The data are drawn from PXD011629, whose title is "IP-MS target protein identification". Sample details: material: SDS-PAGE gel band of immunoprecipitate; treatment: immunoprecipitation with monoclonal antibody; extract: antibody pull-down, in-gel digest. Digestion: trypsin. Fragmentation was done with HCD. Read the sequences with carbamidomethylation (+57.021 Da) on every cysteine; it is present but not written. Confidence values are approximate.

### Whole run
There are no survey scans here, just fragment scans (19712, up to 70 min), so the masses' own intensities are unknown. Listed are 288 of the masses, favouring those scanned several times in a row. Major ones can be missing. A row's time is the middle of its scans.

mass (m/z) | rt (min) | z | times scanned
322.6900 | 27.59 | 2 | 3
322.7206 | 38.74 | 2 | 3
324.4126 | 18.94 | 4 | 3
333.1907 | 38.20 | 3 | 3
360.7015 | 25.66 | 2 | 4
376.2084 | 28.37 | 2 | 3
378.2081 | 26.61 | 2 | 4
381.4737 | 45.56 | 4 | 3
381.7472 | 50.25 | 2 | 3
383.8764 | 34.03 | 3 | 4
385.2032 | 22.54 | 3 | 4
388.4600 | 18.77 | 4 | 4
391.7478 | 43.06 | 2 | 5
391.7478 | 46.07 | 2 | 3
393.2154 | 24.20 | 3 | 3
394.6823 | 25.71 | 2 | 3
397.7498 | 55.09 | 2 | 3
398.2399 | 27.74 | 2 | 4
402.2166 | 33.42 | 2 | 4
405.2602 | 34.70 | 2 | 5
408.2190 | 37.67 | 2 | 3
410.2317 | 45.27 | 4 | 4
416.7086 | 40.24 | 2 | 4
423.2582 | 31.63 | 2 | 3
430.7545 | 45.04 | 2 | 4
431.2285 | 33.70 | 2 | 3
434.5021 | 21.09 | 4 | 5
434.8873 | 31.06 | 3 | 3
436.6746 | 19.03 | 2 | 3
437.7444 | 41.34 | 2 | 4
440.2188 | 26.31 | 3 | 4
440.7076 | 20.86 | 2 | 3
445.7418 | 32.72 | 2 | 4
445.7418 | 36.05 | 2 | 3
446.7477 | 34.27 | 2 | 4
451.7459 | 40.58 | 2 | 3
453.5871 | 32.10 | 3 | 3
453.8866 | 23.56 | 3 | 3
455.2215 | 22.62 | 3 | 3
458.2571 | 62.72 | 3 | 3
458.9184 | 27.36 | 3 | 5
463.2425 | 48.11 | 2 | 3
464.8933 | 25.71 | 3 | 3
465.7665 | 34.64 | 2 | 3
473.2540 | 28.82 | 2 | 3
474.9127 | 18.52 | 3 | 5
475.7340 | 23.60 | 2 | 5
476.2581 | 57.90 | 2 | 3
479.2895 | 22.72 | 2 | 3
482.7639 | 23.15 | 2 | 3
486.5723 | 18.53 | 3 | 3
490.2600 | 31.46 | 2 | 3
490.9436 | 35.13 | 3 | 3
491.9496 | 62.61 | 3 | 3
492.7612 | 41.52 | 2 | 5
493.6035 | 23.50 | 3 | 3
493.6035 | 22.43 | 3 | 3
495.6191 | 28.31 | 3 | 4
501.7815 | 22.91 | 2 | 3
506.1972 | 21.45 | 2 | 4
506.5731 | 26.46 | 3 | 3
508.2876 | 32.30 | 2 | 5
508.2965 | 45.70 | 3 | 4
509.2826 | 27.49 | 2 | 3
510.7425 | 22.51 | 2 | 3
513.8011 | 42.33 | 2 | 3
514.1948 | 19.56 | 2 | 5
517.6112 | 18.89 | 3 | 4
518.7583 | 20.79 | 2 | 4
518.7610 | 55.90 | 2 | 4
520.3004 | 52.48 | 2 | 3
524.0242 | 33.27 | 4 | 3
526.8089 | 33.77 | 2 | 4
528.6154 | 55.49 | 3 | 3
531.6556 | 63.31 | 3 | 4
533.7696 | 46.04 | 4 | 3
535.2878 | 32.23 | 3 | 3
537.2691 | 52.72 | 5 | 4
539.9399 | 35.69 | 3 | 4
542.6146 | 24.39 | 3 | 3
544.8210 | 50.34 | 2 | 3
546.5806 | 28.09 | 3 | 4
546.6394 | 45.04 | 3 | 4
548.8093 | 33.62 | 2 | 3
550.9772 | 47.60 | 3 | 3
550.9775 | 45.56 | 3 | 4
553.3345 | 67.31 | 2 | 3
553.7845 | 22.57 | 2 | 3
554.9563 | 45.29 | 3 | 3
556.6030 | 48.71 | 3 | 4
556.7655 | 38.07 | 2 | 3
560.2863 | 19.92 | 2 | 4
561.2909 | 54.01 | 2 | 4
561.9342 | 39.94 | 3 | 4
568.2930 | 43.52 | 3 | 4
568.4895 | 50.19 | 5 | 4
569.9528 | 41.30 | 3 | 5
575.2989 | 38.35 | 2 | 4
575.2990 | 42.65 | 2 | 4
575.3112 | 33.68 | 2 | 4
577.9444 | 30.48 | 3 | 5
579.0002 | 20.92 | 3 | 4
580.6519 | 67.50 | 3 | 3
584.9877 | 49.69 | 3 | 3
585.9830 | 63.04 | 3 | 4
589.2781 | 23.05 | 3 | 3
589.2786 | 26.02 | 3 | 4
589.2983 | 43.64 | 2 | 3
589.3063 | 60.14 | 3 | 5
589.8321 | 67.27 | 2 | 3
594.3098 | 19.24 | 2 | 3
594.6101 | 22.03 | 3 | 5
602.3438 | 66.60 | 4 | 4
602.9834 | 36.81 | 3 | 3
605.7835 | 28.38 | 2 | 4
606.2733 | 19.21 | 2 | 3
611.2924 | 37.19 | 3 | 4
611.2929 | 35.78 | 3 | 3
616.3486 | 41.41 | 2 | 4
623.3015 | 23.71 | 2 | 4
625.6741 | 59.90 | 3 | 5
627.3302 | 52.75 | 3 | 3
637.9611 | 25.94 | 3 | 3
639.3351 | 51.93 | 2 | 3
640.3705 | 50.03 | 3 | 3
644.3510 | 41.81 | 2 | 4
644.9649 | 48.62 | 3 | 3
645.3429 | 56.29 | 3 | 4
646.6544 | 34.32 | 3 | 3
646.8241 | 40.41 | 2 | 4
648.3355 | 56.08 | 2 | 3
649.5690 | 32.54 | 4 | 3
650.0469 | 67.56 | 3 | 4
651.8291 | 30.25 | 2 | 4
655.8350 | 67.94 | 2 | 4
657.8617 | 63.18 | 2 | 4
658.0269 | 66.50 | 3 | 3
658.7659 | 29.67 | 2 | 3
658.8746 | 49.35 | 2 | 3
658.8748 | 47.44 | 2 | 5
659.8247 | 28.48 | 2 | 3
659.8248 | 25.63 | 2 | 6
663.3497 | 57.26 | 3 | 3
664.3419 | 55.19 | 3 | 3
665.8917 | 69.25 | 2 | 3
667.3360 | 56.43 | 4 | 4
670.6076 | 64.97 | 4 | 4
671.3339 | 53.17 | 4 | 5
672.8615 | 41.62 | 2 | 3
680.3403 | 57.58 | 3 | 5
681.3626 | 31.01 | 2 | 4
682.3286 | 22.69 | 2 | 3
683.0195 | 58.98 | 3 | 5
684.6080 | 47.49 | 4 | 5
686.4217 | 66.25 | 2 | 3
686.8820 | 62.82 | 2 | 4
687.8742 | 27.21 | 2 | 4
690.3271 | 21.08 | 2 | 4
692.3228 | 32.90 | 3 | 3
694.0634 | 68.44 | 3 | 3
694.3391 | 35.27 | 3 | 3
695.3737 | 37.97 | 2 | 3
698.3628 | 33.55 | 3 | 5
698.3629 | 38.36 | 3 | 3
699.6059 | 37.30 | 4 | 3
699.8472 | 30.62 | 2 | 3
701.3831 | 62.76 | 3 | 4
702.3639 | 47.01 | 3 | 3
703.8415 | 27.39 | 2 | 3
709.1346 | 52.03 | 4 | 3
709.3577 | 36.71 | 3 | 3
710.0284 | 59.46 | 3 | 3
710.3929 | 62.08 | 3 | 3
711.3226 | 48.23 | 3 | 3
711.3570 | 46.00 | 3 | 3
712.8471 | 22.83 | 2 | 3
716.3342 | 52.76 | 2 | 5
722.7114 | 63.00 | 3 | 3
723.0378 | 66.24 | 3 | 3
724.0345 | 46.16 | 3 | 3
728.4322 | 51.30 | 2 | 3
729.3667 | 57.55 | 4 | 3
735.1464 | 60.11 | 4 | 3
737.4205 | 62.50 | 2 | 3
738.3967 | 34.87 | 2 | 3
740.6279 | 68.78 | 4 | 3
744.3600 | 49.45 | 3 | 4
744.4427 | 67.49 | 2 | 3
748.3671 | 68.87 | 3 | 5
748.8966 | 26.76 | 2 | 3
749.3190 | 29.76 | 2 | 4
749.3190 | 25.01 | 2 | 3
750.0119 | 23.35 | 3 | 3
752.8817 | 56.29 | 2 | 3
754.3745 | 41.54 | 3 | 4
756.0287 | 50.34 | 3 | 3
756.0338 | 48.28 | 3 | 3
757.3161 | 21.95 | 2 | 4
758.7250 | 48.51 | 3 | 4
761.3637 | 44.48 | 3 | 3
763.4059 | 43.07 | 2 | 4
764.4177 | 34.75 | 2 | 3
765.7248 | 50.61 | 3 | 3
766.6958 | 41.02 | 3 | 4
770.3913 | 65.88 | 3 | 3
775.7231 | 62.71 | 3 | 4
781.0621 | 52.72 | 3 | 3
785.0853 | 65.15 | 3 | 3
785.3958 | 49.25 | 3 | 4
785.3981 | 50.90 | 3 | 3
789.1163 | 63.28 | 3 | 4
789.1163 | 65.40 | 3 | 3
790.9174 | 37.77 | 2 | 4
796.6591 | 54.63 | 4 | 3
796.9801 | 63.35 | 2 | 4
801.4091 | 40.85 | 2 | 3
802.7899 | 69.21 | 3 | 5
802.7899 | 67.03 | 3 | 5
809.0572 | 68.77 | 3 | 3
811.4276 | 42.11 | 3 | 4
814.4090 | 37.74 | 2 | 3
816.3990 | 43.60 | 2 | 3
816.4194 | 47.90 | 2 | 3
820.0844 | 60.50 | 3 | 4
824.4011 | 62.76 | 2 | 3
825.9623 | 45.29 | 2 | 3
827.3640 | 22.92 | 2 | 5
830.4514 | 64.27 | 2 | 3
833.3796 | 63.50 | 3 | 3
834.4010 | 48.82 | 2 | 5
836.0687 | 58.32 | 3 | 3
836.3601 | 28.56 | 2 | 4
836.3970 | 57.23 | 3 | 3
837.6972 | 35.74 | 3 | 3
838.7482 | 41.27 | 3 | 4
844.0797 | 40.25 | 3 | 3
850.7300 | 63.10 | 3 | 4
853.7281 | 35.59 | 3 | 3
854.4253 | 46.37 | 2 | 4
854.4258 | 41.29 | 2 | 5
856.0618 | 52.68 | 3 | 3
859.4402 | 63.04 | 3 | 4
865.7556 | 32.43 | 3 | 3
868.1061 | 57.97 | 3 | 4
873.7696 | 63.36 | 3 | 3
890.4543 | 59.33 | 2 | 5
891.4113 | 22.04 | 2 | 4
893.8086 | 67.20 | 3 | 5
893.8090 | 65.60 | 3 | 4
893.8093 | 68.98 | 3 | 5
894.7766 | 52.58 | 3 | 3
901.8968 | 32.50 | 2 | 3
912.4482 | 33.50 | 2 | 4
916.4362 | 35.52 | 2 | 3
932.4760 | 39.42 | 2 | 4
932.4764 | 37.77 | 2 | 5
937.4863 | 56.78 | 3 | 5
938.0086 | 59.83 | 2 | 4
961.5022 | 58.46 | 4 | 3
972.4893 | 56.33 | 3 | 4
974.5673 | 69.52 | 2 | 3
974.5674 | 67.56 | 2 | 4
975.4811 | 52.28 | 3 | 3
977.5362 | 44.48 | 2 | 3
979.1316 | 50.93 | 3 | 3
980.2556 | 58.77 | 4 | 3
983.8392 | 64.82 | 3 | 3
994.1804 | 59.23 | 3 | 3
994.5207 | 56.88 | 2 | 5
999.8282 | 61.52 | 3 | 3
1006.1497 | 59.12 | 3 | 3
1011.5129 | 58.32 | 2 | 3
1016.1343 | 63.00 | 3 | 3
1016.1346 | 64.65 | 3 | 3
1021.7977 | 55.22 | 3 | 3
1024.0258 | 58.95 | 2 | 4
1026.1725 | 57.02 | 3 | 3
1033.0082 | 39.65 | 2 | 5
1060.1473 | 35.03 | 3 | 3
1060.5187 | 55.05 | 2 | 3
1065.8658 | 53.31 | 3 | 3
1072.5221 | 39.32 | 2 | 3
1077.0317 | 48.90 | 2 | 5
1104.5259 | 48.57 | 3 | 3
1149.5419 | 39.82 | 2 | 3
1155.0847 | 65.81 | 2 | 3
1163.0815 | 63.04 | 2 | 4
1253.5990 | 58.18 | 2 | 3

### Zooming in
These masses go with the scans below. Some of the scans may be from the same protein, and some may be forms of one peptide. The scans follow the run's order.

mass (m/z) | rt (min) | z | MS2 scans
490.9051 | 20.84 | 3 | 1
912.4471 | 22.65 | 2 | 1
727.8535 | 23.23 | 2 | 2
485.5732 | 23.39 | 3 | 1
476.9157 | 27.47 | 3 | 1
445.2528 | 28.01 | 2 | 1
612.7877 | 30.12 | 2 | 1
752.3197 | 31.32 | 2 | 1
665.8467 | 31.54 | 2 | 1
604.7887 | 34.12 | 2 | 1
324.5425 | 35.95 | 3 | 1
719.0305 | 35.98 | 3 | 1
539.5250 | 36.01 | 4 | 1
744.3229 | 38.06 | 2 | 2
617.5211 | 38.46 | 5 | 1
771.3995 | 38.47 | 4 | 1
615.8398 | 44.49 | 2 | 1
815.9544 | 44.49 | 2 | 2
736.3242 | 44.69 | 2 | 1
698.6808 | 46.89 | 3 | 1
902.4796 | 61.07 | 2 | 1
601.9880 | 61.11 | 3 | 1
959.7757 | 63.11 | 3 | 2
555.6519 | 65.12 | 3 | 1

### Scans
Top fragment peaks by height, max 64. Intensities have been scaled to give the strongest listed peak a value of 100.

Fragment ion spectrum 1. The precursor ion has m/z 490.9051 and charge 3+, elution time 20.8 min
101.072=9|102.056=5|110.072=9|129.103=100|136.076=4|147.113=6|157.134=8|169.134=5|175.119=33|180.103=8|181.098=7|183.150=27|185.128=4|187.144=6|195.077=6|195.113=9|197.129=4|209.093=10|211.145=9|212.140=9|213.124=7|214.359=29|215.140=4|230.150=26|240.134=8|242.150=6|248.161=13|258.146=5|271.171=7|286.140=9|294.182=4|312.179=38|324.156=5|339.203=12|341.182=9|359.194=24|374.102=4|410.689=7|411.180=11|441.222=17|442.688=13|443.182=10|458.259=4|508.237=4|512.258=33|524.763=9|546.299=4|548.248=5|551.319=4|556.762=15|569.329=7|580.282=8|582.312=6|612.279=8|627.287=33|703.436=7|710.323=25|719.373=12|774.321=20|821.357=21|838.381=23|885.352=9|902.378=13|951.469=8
Sequence: TKEPIQM[Oxidation]DAEHR
Reliability: very strong, 99%
Peak labels: y(1) (175.119), y(2) (312.179), y(3) (441.222), y(4) (512.258), y(5) (627.287), y(6) (774.321), y(7) (902.378), y(8)++ (508.237), y(9)++ (556.762), b(2) (230.150), b(3) (359.194), b(3)++ (180.103), b(5) (569.329), y(6)-CH4SO (710.323), y(7)-CH4SO (838.381), y(7)-NH3 (885.352), y(7)-H2O++ (442.688), y(7)-NH3++ (443.182), y(8)-CH4SO (951.469), y(9)-CH4SO++ (524.763), y(9)-NH3++ (548.248), y(10)-H2O++ (612.279), b(2)-H2O (212.140), b(2)-NH3 (213.124), b(3)-H2O (341.182), b(5)-H2O (551.319), PI-CO internal (183.150), PI internal (211.145), KE-H2O internal (240.134), IQ internal (242.150), KE internal (258.146), PIQ internal (339.203), imm. Q (101.072), imm. E (102.056), imm. H (110.072)

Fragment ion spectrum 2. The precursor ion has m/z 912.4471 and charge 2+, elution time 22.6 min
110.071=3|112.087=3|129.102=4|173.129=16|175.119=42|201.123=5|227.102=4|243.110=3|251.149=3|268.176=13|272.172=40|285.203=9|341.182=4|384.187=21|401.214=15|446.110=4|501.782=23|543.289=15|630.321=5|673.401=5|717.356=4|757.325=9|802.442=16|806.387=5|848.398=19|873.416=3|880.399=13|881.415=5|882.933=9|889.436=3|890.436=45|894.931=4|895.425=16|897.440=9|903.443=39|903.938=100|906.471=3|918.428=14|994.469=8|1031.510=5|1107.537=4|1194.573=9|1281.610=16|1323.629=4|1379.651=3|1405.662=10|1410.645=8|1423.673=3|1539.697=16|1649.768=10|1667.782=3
Sequence: KREESYLSNSQTPER
Reliability: very strong, 99%
Peak labels: y(1) (175.119), y(3) (401.214), y(6) (717.356), y(8) (918.428), y(9) (1031.510), y(11) (1281.610), y(12) (1410.645), y(13) (1539.697), y(14)++ (848.398), b(2) (285.203), b(4) (543.289), b(5) (630.321), b(7) (906.471), b(9) (1107.537), b(10) (1194.573), b(12) (1423.673), b(14) (1649.768), y(3)-NH3 (384.187), b(2)-NH3 (268.176), b(7)-NH3 (889.436), b(12)-H2O (1405.662), precursor-H2O++ (903.443), precursor-NH3++ (903.938), LS-CO internal (173.129), LS internal (201.123), PE internal (227.102), imm. R-NH3 (112.087)

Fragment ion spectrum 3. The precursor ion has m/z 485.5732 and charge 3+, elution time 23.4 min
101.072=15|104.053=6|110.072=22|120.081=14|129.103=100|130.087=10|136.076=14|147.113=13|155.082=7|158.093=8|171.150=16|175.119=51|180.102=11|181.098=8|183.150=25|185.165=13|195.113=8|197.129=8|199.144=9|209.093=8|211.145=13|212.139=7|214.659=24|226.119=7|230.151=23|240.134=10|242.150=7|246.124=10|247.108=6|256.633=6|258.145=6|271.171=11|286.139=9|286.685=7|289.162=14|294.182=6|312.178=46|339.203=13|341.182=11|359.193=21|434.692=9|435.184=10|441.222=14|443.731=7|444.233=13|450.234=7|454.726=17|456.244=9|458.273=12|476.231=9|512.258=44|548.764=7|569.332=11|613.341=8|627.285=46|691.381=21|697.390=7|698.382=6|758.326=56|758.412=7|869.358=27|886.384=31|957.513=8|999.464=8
Relative to scan 1, this peptide measures about 16.00 Da lighter. Shared peaks include that scan's b(3), b(3)++, b(5), y(1), y(2), y(3), y(4) and y(5). Moved by the same mass, divided by the ion's charge: that scan's y(6) to 758.326, y(7) to 886.384, y(9)++ to 548.764.
Sequence: TKEPIQMDAEHR
Reliability: very strong, 99%
Peak labels: y(1) (175.119), y(2) (312.178), y(3) (441.222), y(4) (512.258), y(4)++ (256.633), y(5) (627.285), y(6) (758.326), y(7) (886.384), y(8) (999.464), y(9)++ (548.764), b(2) (230.151), b(3) (359.193), b(3)++ (180.102), b(4) (456.244), b(5) (569.332), b(6) (697.390), y(1)-NH3 (158.093), y(7)-NH3 (869.358), y(7)-H2O++ (434.692), y(7)-NH3++ (435.184), b(2)-H2O (212.139), b(3)-H2O (341.182), PI-CO internal (183.150), PI internal (211.145), KE-H2O internal (240.134), IQ internal (242.150), KE internal (258.145), PIQ internal (339.203), imm. Q (101.072), imm. M (104.053), imm. H (110.072)

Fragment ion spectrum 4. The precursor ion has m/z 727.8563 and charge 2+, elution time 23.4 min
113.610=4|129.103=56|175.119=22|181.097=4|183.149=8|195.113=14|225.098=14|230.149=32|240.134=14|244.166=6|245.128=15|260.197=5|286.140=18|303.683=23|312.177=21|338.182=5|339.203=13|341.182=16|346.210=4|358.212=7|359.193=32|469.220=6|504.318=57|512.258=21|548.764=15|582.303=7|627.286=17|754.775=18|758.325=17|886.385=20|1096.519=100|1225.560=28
The same neutral mass as scan 3, at another charge and at about the same time. The peaks in common include scan 3's b(3), y(1), y(2), y(4), y(5), y(6), y(7) and y(9)++.
Sequence: TKEPIQMDAEHR
Reliability: very strong, 99%
Peak labels: y(1) (175.119), y(2) (312.177), y(4) (512.258), y(5) (627.286), y(6) (758.325), y(7) (886.385), y(9) (1096.519), y(9)++ (548.764), y(10) (1225.560), b(2) (230.149), b(3) (359.193), b(3)-H2O (341.182), PIQ internal (339.203)

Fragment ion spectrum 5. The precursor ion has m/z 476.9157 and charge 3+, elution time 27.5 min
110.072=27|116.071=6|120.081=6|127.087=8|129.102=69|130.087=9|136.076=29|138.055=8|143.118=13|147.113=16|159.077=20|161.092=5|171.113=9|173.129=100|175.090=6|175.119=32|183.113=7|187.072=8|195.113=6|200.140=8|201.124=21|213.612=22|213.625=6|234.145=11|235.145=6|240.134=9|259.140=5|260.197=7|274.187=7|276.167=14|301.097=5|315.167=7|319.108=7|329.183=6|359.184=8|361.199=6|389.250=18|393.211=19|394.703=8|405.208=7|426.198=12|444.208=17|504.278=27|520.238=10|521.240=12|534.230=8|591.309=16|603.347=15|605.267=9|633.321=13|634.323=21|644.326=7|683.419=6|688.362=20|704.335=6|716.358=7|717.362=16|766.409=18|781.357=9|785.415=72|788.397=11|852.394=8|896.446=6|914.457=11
Sequence: SLDAKEPPSDLTR
Reliability: very strong, 99%
Peak labels: y(1) (175.119), y(2) (276.167), y(3) (389.250), y(4) (504.278), y(5) (591.309), y(6) (688.362), y(7) (785.415), y(7)++ (393.211), y(8) (914.457), b(2) (201.124), b(6) (644.326), y(2)-NH3 (259.140), y(8)-H2O (896.446), b(2)-H2O (183.113), a(2) (173.129), DAK internal (315.167), AKE internal (329.183), DAKE internal (444.208)

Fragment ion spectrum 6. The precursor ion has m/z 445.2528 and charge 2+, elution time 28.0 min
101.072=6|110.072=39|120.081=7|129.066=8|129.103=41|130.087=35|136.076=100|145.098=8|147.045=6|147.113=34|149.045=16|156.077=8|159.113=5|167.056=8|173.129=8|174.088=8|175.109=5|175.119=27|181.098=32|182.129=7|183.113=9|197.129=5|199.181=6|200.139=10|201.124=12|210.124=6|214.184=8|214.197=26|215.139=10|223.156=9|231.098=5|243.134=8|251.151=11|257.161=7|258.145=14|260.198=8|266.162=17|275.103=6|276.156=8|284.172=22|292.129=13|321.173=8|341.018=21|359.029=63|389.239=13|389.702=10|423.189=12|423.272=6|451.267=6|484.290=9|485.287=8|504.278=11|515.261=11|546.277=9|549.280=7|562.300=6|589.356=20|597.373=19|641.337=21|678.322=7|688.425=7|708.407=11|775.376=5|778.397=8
Sequence: NSVTVLEK
Reliability: strong, 90%
Peak labels: y(1) (147.113), y(2) (276.156), y(3) (389.239), y(5) (589.356), y(6) (688.425), y(1)-H2O (129.103), y(1)-NH3 (130.087), y(2)-H2O (258.145), a(2) (174.088)

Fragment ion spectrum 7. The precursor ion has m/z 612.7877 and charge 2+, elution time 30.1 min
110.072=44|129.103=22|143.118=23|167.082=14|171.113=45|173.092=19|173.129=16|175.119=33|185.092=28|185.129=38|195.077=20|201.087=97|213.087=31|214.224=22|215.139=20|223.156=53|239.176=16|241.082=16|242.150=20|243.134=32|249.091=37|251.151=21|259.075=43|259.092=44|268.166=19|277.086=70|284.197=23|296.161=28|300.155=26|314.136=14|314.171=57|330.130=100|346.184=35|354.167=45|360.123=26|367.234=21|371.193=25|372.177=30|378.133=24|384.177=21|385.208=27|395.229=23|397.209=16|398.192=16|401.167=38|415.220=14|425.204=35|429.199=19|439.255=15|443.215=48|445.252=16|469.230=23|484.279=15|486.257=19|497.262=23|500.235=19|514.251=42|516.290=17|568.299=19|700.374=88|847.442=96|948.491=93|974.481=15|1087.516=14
Sequence: M[Oxidation]ETFSPAVGNR
Reliability: very strong, 99%
Peak labels: y(1) (175.119), y(3) (346.184), y(4) (445.252), y(5) (516.290), y(7) (700.374), y(8) (847.442), y(9) (948.491), b(2) (277.086), b(3) (378.133), y(8)-H2O++ (415.220), b(2)-CH4SO (213.087), b(2)-H2O (259.075), b(3)-CH4SO (314.136), b(3)-H2O (360.123), a(2) (249.091), PAV internal (268.166)

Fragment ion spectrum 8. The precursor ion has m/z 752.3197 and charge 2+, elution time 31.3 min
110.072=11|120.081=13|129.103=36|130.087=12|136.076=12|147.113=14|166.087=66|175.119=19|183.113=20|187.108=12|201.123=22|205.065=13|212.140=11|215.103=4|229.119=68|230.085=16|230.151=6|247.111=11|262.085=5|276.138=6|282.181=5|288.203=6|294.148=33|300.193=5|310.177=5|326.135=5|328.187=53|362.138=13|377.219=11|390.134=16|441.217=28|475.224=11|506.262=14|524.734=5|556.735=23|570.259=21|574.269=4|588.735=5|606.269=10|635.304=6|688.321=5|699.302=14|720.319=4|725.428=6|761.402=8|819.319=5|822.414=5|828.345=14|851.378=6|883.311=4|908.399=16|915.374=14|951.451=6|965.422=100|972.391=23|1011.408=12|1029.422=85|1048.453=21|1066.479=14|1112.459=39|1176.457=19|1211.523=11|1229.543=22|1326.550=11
Sequence: IDVM[Oxidation]GGSEEEFM[Oxidation]K
Reliability: very strong, 99%
Peak labels: y(1) (147.113), y(2) (294.148), y(3) (441.217), y(4) (570.259), y(5) (699.302), y(6) (828.345), y(7) (915.374), y(8) (972.391), y(9) (1029.422), y(10) (1176.457), y(10)++ (588.735), b(2) (229.119), b(3) (328.187), b(4) (475.224), y(1)-H2O (129.103), y(1)-NH3 (130.087), y(2)-CH4SO (230.151), y(2)-H2O (276.138), y(3)-CH4SO (377.219), y(4)-CH4SO (506.262), y(5)-CH4SO (635.304), y(7)-CH4SO (851.378), y(8)-CH4SO (908.399), y(9)-CH4SO (965.422), y(9)-H2O (1011.408), y(10)-CH4SO (1112.459), y(10)-CH4SO++ (556.735), y(11)-CH4SO (1211.523), y(12)-CH4SO (1326.550), b(3)-H2O (310.177), a(2) (201.123), a(3) (300.193), precursor-CH4SO++ (720.319), DV-CO internal (187.108), M[Oxidation]G internal (205.065), DV internal (215.103), VM[Oxidation] internal (247.111), M[Oxidation]GG internal (262.085), DVM[Oxidation] internal (362.138), imm. F (120.081)

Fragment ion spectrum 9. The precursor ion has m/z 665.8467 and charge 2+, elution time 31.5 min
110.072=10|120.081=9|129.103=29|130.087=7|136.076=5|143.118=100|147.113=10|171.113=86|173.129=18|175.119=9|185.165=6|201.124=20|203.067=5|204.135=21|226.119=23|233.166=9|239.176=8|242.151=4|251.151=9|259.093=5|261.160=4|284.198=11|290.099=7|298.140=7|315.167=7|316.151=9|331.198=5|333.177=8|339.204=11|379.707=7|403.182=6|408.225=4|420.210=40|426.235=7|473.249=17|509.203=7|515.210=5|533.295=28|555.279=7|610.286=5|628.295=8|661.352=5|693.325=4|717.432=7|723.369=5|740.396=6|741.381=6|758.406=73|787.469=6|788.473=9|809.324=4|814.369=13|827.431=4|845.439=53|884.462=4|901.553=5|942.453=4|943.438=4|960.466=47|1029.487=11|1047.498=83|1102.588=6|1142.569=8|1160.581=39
Sequence: AVLSDSPQLSEGK
Reliability: very strong, 99%
Peak labels: y(1) (147.113), y(2) (204.135), y(3) (333.177), y(4) (420.210), y(5) (533.295), y(6) (661.352), y(7) (758.406), y(7)++ (379.707), y(8) (845.439), y(9) (960.466), y(10) (1047.498), y(11) (1160.581), b(2) (171.113), b(3) (284.198), y(1)-H2O (129.103), y(1)-NH3 (130.087), y(3)-H2O (315.167), y(3)-NH3 (316.151), y(4)-NH3 (403.182), y(7)-H2O (740.396), y(7)-NH3 (741.381), y(8)-H2O (827.431), y(9)-H2O (942.453), y(9)-NH3 (943.438), y(10)-H2O (1029.487), y(11)-H2O (1142.569), b(6)-H2O (555.279), a(2) (143.118), LS-CO internal (173.129), LS internal (201.124), SD internal (203.067), PQ internal (226.119), QL internal (242.151), SDS internal (290.099), PQL internal (339.204), SPQL internal (426.235)

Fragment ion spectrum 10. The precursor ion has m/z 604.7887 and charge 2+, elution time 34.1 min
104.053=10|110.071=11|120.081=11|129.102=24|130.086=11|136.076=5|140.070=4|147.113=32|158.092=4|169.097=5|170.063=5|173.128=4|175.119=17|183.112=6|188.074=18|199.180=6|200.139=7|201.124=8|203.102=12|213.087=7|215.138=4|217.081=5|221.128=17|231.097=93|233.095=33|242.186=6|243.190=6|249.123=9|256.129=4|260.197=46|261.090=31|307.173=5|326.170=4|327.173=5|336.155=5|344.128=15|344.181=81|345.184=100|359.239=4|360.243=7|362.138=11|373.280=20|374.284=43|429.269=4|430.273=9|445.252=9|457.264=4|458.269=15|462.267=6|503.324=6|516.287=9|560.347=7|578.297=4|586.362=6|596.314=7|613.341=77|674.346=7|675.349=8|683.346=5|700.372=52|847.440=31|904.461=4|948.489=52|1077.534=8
Compared with scan 7, this peptide measures about 16.00 Da lighter. Shared peaks include that scan's y(1), y(4), y(5), y(7), y(8) and y(9). Shifted by that mass: that scan's b(2) to 261.090, b(3) to 362.138.
Sequence: METFSPAVGNR
Reliability: very strong, 99%
Peak labels: y(1) (175.119), y(4) (445.252), y(5) (516.287), y(6) (613.341), y(6)++ (307.173), y(7) (700.372), y(8) (847.440), y(9) (948.489), y(10) (1077.534), b(2) (261.090), b(3) (362.138), y(1)-NH3 (158.092), y(6)-NH3 (596.314), y(7)-NH3 (683.346), b(3)-H2O (344.128), a(2) (233.095), SPA internal (256.129), TFS internal (336.155), imm. M (104.053), imm. F (120.081)

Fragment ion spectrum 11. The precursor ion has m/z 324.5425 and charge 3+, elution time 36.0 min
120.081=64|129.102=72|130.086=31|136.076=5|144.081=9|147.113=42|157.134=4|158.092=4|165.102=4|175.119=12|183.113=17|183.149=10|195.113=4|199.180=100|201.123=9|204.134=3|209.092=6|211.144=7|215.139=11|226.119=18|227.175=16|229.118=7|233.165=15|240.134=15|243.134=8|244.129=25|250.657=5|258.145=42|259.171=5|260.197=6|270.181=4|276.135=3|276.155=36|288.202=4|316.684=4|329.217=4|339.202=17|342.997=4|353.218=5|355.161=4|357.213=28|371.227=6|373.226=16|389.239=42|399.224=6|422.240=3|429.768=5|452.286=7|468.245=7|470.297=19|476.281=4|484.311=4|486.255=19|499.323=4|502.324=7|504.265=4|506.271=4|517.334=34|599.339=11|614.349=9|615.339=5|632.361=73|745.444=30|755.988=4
Sequence: LLLDKIEK
Reliability: very strong, 99%
Peak labels: y(1) (147.113), y(2) (276.155), y(3) (389.239), y(4) (517.334), y(4)++ (259.171), y(5) (632.361), y(5)++ (316.684), y(6) (745.444), y(6)++ (373.226), y(7)++ (429.768), b(2) (227.175), y(1)-H2O (129.102), y(1)-NH3 (130.086), y(2)-H2O (258.145), y(3)-H2O (371.227), y(4)-H2O (499.323), y(4)-NH3++ (250.657), y(5)-H2O (614.349), y(5)-NH3 (615.339), a(2) (199.180), LD-CO internal (201.123), IE-CO internal (215.139), LD internal (229.118), IE internal (243.134), DK internal (244.129), LDK internal (357.213), LLDK internal (470.297), DKIE internal (486.255)

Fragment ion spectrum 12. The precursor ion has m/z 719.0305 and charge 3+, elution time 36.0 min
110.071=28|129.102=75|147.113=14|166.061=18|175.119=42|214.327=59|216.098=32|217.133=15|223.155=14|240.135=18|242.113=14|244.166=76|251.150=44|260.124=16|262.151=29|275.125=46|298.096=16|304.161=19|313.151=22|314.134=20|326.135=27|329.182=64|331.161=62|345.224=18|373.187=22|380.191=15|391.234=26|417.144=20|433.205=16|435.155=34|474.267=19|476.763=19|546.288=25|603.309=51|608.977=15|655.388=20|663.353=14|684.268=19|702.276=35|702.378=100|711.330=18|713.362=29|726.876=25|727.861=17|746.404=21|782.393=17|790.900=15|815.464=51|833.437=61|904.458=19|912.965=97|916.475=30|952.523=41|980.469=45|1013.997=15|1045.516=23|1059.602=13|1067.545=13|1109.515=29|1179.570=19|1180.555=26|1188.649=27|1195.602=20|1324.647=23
Sequence: KSDPFQKEQDHLVEEVAR
Reliability: very strong, 99%
Peak labels: y(1) (175.119), y(3) (345.224), y(4) (474.267), y(5) (603.309), y(6) (702.378), y(7) (815.464), y(8) (952.523), y(8)++ (476.763), y(9) (1067.545), y(10) (1195.602), y(11) (1324.647), y(12)++ (726.876), y(13)++ (790.900), y(15)++ (912.965), y(15)+++ (608.977), y(17)++ (1013.997), b(3) (331.161), y(13)-NH3++ (782.393), y(15)-NH3++ (904.458), b(3)-H2O (313.151), b(3)-NH3 (314.134), precursor-NH3+++ (713.362), PFQ internal (373.187), imm. H (110.071)

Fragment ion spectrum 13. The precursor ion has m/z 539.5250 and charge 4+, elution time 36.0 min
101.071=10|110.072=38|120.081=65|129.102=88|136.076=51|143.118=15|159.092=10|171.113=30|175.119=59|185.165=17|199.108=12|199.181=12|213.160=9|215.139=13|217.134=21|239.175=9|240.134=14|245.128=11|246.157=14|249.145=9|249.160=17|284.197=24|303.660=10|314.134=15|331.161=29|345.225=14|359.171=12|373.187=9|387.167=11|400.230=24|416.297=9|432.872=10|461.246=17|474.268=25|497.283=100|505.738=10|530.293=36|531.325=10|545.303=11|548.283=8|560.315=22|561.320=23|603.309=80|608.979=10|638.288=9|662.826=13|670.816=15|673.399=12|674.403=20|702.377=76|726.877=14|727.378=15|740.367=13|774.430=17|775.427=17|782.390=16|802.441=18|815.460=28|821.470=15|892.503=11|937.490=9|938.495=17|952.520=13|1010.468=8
Same neutral mass as scan 12, in a different charge state and at about the same time. The peaks in common include scan 12's y(3), y(4), y(5), y(6), y(7), y(8), y(12)++ and y(15)+++.
Sequence: KSDPFQKEQDHLVEEVAR
Reliability: very strong, 99%
Peak labels: y(1) (175.119), y(2) (246.157), y(3) (345.225), y(4) (474.268), y(5) (603.309), y(6) (702.377), y(7) (815.460), y(8) (952.520), y(11)++ (662.826), y(12)++ (726.877), y(15)+++ (608.979), b(3) (331.161), b(11)++ (670.816), y(13)-NH3++ (782.390), b(2)-NH3 (199.108), b(3)-NH3 (314.134), PFQ internal (373.187), imm. Q (101.071), imm. H (110.072), imm. F (120.081), y(12)++ isotope (727.378)
Apparently also in the isolation window: VALVYGQM[Oxidation]NEPPGAR, charge 3, m/z 539.94; its peaks: b(2) (171.113), b(3) (284.197), y(4) (400.230), y(5) (497.283), y(7) (740.367)

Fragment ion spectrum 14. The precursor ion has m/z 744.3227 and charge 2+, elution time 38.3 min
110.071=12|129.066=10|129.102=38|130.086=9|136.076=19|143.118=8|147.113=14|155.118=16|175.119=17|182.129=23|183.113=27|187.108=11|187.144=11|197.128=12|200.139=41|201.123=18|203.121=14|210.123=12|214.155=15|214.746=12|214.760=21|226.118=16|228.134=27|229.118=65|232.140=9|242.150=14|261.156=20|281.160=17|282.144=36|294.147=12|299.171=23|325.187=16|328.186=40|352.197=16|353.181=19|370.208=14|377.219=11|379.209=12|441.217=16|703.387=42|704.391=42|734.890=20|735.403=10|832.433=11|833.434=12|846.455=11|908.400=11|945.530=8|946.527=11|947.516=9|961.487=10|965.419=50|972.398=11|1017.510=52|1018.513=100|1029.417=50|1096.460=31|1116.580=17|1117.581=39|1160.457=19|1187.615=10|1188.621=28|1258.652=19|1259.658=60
Relative to scan 8, the neutral mass is about 15.99 Da lighter. The peaks in common include scan 8's b(2), b(3), y(1), y(2), y(3), y(8) and y(9). Shifted by that mass: that scan's y(10) to 1160.457.
Sequence: IDVMGGSEEEFM[Oxidation]K
Reliability: very strong, 99%
Peak labels: y(1) (147.113), y(2) (294.147), y(3) (441.217), y(8) (972.398), y(9) (1029.417), y(10) (1160.457), b(2) (229.118), b(3) (328.186), y(1)-H2O (129.102), y(1)-NH3 (130.086), y(3)-CH4SO (377.219), y(8)-CH4SO (908.400), y(9)-CH4SO (965.419), y(10)-CH4SO (1096.460), a(2) (201.123)

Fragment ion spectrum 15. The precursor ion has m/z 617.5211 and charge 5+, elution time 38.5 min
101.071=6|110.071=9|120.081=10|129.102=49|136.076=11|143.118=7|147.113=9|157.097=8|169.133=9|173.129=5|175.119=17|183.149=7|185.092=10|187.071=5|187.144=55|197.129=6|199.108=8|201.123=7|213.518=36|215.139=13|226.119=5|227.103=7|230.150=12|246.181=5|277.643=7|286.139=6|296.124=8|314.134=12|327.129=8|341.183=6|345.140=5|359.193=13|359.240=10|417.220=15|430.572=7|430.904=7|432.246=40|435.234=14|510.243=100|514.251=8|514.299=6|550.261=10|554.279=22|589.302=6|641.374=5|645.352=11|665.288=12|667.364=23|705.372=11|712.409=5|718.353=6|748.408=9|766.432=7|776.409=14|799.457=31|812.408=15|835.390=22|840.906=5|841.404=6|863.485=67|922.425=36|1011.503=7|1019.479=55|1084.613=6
Sequence: TKEPIQM[Oxidation]DAEHREVLPESLPVLHNQR selected as M+1
Reliability: strong, 90%
Peak labels: y(1) (175.119), y(3) (417.220), y(4) (554.279), y(4)++ (277.643), y(5) (667.364), y(6) (766.432), y(7) (863.485), y(7)++ (432.246), y(11)++ (645.352), y(11)+++ (430.572), b(2) (230.150), b(3) (359.193), b(14)++ (840.906), b(3)-H2O (341.183), PES-H2O internal (296.124), PES internal (314.134), imm. Q (101.071), imm. H (110.071), y(11)+++ isotope (430.904), b(14)++ isotope (841.404)

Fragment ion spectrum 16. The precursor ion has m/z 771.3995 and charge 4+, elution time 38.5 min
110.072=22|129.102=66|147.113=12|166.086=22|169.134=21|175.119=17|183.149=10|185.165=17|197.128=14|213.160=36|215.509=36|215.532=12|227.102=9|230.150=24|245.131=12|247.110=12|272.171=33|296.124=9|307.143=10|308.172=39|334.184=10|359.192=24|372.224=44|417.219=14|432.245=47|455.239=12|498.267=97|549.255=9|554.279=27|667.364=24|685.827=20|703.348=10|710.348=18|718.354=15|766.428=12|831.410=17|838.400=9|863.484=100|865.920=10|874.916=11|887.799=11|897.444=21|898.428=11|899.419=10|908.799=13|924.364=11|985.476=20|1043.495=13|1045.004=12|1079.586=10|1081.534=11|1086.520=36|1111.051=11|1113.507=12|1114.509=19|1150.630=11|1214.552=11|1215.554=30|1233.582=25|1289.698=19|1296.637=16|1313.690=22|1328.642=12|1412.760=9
Against scan 1, the neutral mass is about 1611.88 Da heavier. The peaks in common include that scan's b(2), b(3) and y(1).
Sequence: TKEPIQM[Oxidation]DAEHREVLPESLPVLHNQR
Reliability: strong, 90%
Peak labels: y(1) (175.119), y(3) (417.219), y(4) (554.279), y(5) (667.364), y(5)++ (334.184), y(6) (766.428), y(7) (863.484), y(7)++ (432.245), y(11) (1289.698), y(23)+++ (908.799), b(2) (230.150), b(3) (359.192), b(15)++ (897.444), b(18)-H2O++ (1045.004), imm. H (110.072)

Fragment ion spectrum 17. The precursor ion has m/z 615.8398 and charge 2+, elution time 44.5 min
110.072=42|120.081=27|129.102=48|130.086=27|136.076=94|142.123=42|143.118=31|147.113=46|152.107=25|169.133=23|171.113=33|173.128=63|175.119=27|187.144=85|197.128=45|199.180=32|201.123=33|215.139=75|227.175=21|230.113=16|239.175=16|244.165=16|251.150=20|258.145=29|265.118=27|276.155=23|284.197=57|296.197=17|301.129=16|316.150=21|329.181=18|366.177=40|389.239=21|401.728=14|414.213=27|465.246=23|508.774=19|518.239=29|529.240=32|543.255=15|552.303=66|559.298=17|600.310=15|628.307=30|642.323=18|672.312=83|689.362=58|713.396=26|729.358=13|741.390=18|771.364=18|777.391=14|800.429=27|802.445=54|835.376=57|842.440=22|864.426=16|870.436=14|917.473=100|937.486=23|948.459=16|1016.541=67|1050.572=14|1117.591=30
Sequence: LTVDLHYLEK
Reliability: very strong, 99%
Peak labels: y(1) (147.113), y(2) (276.155), y(3) (389.239), y(4) (552.303), y(5) (689.362), y(6) (802.445), y(6)++ (401.728), y(7) (917.473), y(8) (1016.541), y(8)++ (508.774), y(9) (1117.591), y(9)++ (559.298), b(2) (215.139), b(7) (842.440), y(1)-H2O (129.102), y(1)-NH3 (130.086), y(2)-H2O (258.145), b(2)-H2O (197.128), b(3)-H2O (296.197), a(2) (187.144), TV-CO internal (173.128), TV internal (201.123), LH internal (251.150), HY internal (301.129), TVD internal (316.150), DLH internal (366.177), LHY internal (414.213), VDLH internal (465.246), DLHY internal (529.240), HYLE internal (543.255), imm. H (110.072), imm. Y (136.076)
Apparently also in the isolation window: GILLYGPPGCGK, charge 2, m/z 616.33; its peaks: b(2) (171.113), b(3) (284.197), y(5) (518.239), y(7) (672.312), y(8) (835.376), y(9) (948.459)

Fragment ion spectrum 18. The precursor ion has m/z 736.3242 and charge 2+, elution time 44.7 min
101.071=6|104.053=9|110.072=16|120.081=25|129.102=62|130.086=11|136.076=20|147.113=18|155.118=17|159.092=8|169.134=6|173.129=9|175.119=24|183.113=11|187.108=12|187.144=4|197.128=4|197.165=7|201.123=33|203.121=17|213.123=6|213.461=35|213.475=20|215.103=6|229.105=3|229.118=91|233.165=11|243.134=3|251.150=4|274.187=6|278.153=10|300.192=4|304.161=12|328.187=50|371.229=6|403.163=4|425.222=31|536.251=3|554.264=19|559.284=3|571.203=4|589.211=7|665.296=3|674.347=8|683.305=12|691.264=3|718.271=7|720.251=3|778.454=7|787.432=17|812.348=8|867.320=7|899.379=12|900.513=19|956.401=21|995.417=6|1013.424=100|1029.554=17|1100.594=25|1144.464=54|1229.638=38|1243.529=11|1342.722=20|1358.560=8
Compared with scan 14, this peptide measures about 16.00 Da lighter. The peaks in common include that scan's b(2), b(3) and y(1). Shifted by that mass: scan 14's y(2) to 278.153, y(3) to 425.222, y(8) to 956.401, y(9) to 1013.424, y(10) to 1144.464.
Sequence: IDVMGGSEEEFMK
Reliability: very strong, 99%
Peak labels: y(1) (147.113), y(2) (278.153), y(3) (425.222), y(4) (554.264), y(5) (683.305), y(6) (812.348), y(7) (899.379), y(8) (956.401), y(9) (1013.424), y(10) (1144.464), y(11) (1243.529), y(12) (1358.560), b(2) (229.118), b(3) (328.187), y(1)-H2O (129.102), y(1)-NH3 (130.086), y(4)-H2O (536.251), y(5)-H2O (665.296), y(9)-H2O (995.417), a(2) (201.123), a(3) (300.192), DV-CO internal (187.108), DV internal (215.103), DVMG internal (403.163), imm. M (104.053), imm. F (120.081)

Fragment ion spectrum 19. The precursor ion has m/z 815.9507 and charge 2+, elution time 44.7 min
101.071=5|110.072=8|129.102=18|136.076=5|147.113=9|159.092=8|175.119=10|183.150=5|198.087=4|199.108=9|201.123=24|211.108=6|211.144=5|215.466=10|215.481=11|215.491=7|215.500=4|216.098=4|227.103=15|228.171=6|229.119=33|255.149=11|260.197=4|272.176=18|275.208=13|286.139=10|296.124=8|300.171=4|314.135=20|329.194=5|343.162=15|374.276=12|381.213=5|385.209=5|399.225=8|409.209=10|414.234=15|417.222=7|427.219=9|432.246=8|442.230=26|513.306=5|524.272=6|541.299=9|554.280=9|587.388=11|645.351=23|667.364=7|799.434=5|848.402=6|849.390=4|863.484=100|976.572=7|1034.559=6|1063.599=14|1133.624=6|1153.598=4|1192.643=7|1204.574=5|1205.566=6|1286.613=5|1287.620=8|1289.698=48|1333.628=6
Against scan 16, the neutral mass is about 1451.68 Da lighter. The peaks in common include that scan's y(1), y(3), y(4), y(5), y(7), y(7)++ and y(11).
Sequence: EVLPESLPVLHNQR
Reliability: very strong, 99%
Peak labels: y(1) (175.119), y(3) (417.222), y(4) (554.280), y(5) (667.364), y(7) (863.484), y(7)++ (432.246), y(8) (976.572), y(9) (1063.599), y(10) (1192.643), y(11) (1289.698), y(11)++ (645.351), b(2) (229.119), b(2)-H2O (211.108), a(2) (201.123), LP-CO internal (183.150), PE-CO internal (199.108), LP internal (211.144), PE internal (227.103), PES-H2O internal (296.124), PES internal (314.135), LPES internal (427.219), PESLP internal (524.272), imm. Q (101.071), imm. H (110.072)

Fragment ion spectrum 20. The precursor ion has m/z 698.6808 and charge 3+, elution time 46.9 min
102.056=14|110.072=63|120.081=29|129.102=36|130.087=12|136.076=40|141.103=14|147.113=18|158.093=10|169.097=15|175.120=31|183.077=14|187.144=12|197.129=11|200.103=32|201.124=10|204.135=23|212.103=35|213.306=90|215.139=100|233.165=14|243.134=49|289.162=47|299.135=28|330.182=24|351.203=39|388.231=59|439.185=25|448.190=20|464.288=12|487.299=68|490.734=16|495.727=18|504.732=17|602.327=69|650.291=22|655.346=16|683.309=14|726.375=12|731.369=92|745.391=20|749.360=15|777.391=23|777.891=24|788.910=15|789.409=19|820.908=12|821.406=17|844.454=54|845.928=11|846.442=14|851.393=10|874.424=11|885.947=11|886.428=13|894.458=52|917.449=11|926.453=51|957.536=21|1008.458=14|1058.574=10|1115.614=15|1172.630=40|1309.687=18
Sequence: LEPNSPM[Oxidation]HGGTLLEDVVGGR
Reliability: very strong, 99%
Peak labels: y(1) (175.120), y(3) (289.162), y(4) (388.231), y(5) (487.299), y(6) (602.327), y(7) (731.369), y(8) (844.454), y(9) (957.536), y(11) (1115.614), y(12) (1172.630), y(13) (1309.687), y(13)++ (655.346), y(15)++ (777.391), y(16)++ (820.908), y(18)++ (926.453), b(2) (243.134), y(1)-NH3 (158.093), y(15)-CH4SO++ (745.391), y(16)-CH4SO++ (788.910), y(18)-CH4SO++ (894.458), y(18)-H2O++ (917.449), a(2) (215.139), PN internal (212.103), PNS internal (299.135), imm. E (102.056), imm. H (110.072), y(15)++ isotope (777.891), y(16)-CH4SO++ isotope (789.409), y(16)++ isotope (821.406)

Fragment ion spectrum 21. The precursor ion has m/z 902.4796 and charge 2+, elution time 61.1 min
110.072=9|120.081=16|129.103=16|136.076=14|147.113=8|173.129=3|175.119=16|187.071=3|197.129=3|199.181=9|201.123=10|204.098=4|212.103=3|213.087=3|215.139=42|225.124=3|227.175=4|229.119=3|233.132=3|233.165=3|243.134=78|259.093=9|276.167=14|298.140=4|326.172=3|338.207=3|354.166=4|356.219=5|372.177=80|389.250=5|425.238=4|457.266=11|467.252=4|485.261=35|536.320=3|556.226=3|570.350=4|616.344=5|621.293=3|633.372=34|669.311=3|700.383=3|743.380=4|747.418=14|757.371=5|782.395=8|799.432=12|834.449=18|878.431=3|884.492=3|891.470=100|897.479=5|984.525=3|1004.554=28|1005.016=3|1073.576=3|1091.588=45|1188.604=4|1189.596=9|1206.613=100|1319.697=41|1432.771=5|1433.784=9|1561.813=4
Sequence: LEELIDSLGSNPFLTR
Reliability: very strong, 99%
Peak labels: y(1) (175.119), y(2) (276.167), y(3) (389.250), y(4) (536.320), y(5) (633.372), y(6) (747.418), y(7) (834.449), y(8) (891.470), y(9) (1004.554), y(10) (1091.588), y(11) (1206.613), y(12) (1319.697), y(13) (1432.771), y(14) (1561.813), b(2) (243.134), b(3) (372.177), b(4) (485.261), y(5)-NH3 (616.344), y(10)-H2O (1073.576), y(11)-H2O (1188.604), y(11)-NH3 (1189.596), b(2)-H2O (225.124), b(3)-H2O (354.166), b(4)-H2O (467.252), b(7)-H2O (782.395), a(2) (215.139), a(4) (457.266), SL-CO internal (173.129), LI-CO internal (199.181), SL internal (201.123), NP internal (212.103), LI internal (227.175), ID internal (229.119), EE internal (259.093), ELI-H2O internal (338.207), ELI internal (356.219), imm. F (120.081)

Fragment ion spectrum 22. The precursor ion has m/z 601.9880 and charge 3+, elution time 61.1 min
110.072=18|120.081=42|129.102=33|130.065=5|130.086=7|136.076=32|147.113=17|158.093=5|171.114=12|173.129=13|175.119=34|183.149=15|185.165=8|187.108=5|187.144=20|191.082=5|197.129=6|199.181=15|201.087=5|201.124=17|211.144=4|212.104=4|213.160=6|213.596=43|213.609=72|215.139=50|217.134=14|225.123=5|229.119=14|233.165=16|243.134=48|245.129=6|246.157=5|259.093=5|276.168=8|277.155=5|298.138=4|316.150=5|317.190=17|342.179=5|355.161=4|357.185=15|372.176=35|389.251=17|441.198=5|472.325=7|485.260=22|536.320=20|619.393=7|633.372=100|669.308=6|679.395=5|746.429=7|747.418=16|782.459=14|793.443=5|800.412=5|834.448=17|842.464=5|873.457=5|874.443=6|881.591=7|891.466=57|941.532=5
Same neutral mass as scan 21, at another charge and at about the same time. Shared peaks include that scan's y(1), y(2), y(3), y(4), y(5), y(6), y(7) and y(8).
Sequence: LEELIDSLGSNPFLTR
Reliability: very strong, 99%
Peak labels: y(1) (175.119), y(2) (276.168), y(3) (389.251), y(4) (536.320), y(5) (633.372), y(5)++ (317.190), y(6) (747.418), y(7) (834.448), y(8) (891.466), b(2) (243.134), b(3) (372.176), b(4) (485.260), b(7) (800.412), y(1)-NH3 (158.093), y(8)-H2O (873.457), y(8)-NH3 (874.443), b(2)-H2O (225.123), a(2) (215.139), LG internal (171.114), SL-CO internal (173.129), SL internal (201.124), NP internal (212.104), PF-CO internal (217.134), ID internal (229.119), PF internal (245.129), EE internal (259.093), IDS-H2O internal (298.138), IDS internal (316.150), imm. F (120.081)

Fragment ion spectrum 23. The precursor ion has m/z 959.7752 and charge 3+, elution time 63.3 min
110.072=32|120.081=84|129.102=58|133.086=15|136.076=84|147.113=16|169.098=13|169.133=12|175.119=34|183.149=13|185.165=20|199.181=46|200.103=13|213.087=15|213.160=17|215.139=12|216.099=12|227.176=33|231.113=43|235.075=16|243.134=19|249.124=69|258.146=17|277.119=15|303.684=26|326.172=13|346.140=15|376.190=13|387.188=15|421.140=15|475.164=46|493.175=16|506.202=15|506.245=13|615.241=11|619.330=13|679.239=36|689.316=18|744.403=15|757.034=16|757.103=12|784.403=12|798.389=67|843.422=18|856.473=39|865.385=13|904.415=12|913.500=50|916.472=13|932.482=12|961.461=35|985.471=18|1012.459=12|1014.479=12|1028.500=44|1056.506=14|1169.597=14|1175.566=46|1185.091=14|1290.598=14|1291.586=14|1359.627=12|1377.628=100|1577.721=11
Sequence: EFSM[Oxidation]ADFLLETTVSDFGQSHLTEEK
Reliability: strong, 90%
Peak labels: y(1) (147.113), y(4) (506.245), y(5) (619.330), y(7) (843.422), y(9) (1028.500), y(10) (1175.566), y(11) (1290.598), y(12) (1377.628), y(12)++ (689.316), y(16)++ (904.415), b(2) (277.119), y(1)-H2O (129.102), y(2)-H2O (258.146), y(3)-H2O (387.188), y(12)-H2O (1359.627), b(3)-H2O (346.140), b(4)-H2O (493.175), b(6)-H2O (679.239), a(2) (249.124), DFL internal (376.190), SM[Oxidation]AD internal (421.140), imm. H (110.072), imm. F (120.081)

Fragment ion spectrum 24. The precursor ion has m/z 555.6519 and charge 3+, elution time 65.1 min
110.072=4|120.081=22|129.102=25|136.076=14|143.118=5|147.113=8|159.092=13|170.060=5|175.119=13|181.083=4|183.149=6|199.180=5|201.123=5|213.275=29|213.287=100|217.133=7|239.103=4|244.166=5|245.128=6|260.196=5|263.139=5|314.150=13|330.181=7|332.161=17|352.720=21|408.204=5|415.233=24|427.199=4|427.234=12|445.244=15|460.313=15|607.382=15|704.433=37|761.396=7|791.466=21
Sequence: WKEFLGLSPFSLIK
Reliability: very strong, 99%
Peak labels: y(1) (147.113), y(2) (260.196), y(4) (460.313), y(5) (607.382), y(6) (704.433), y(6)++ (352.720), y(7) (791.466), b(6) (761.396), y(1)-H2O (129.102), b(3)-NH3 (427.199), SPF-H2O internal (314.150), SPF internal (332.161), LSPF internal (445.244), imm. F (120.081), imm. W (159.092)

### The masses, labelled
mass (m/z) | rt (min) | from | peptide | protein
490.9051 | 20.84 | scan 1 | TKEPIQM[Oxidation]DAEHR | HAUS6
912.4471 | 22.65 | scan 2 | KREESYLSNSQTPER | HAUS6
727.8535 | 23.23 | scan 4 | TKEPIQMDAEHR | HAUS6
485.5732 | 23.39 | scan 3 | TKEPIQMDAEHR | HAUS6
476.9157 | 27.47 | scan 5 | SLDAKEPPSDLTR | HAUS6
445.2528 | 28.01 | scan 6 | NSVTVLEK | HAUS6
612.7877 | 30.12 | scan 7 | M[Oxidation]ETFSPAVGNR | HAUS6
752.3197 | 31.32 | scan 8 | IDVM[Oxidation]GGSEEEFM[Oxidation]K | HAUS6
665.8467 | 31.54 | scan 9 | AVLSDSPQLSEGK | HAUS6
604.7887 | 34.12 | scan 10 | METFSPAVGNR | HAUS6
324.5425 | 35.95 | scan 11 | LLLDKIEK | HAUS6 (or a close relative)
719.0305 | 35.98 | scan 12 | KSDPFQKEQDHLVEEVAR | HAUS6
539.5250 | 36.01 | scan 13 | KSDPFQKEQDHLVEEVAR | HAUS6
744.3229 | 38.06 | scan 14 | IDVMGGSEEEFM[Oxidation]K | HAUS6
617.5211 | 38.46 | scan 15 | TKEPIQM[Oxidation]DAEHREVLPESLPVLHNQR selected as M+1 | HAUS6
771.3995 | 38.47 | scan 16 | TKEPIQM[Oxidation]DAEHREVLPESLPVLHNQR | HAUS6
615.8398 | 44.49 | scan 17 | LTVDLHYLEK | HAUS6
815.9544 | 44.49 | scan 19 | EVLPESLPVLHNQR | HAUS6
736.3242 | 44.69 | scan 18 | IDVMGGSEEEFMK | HAUS6
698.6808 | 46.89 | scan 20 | LEPNSPM[Oxidation]HGGTLLEDVVGGR | HAUS6
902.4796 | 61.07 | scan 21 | LEELIDSLGSNPFLTR | HAUS6
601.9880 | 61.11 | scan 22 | LEELIDSLGSNPFLTR | HAUS6
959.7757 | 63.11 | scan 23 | EFSM[Oxidation]ADFLLETTVSDFGQSHLTEEK | HAUS6
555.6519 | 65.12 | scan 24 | WKEFLGLSPFSLIK | HAUS6

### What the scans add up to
- Scans 1, 2, 3, 4, 5, 6, 7, 8, 9, 10, 11, 12, 13, 14, 15, 16, 17, 18, 19, 20, 21, 22, 23 and 24: 16 peptides of HAUS augmin-like complex subunit 6 (HAUS6, Q7Z4H7, Homo sapiens). These scans cover residues 279-286, 330-339, 380-393, 474-481, 529-559, 563-578, 607-657, 711-734, 801-820, 847-861 and 943-955 of its 955 residues. 1 of the peptides could also come from a close relative.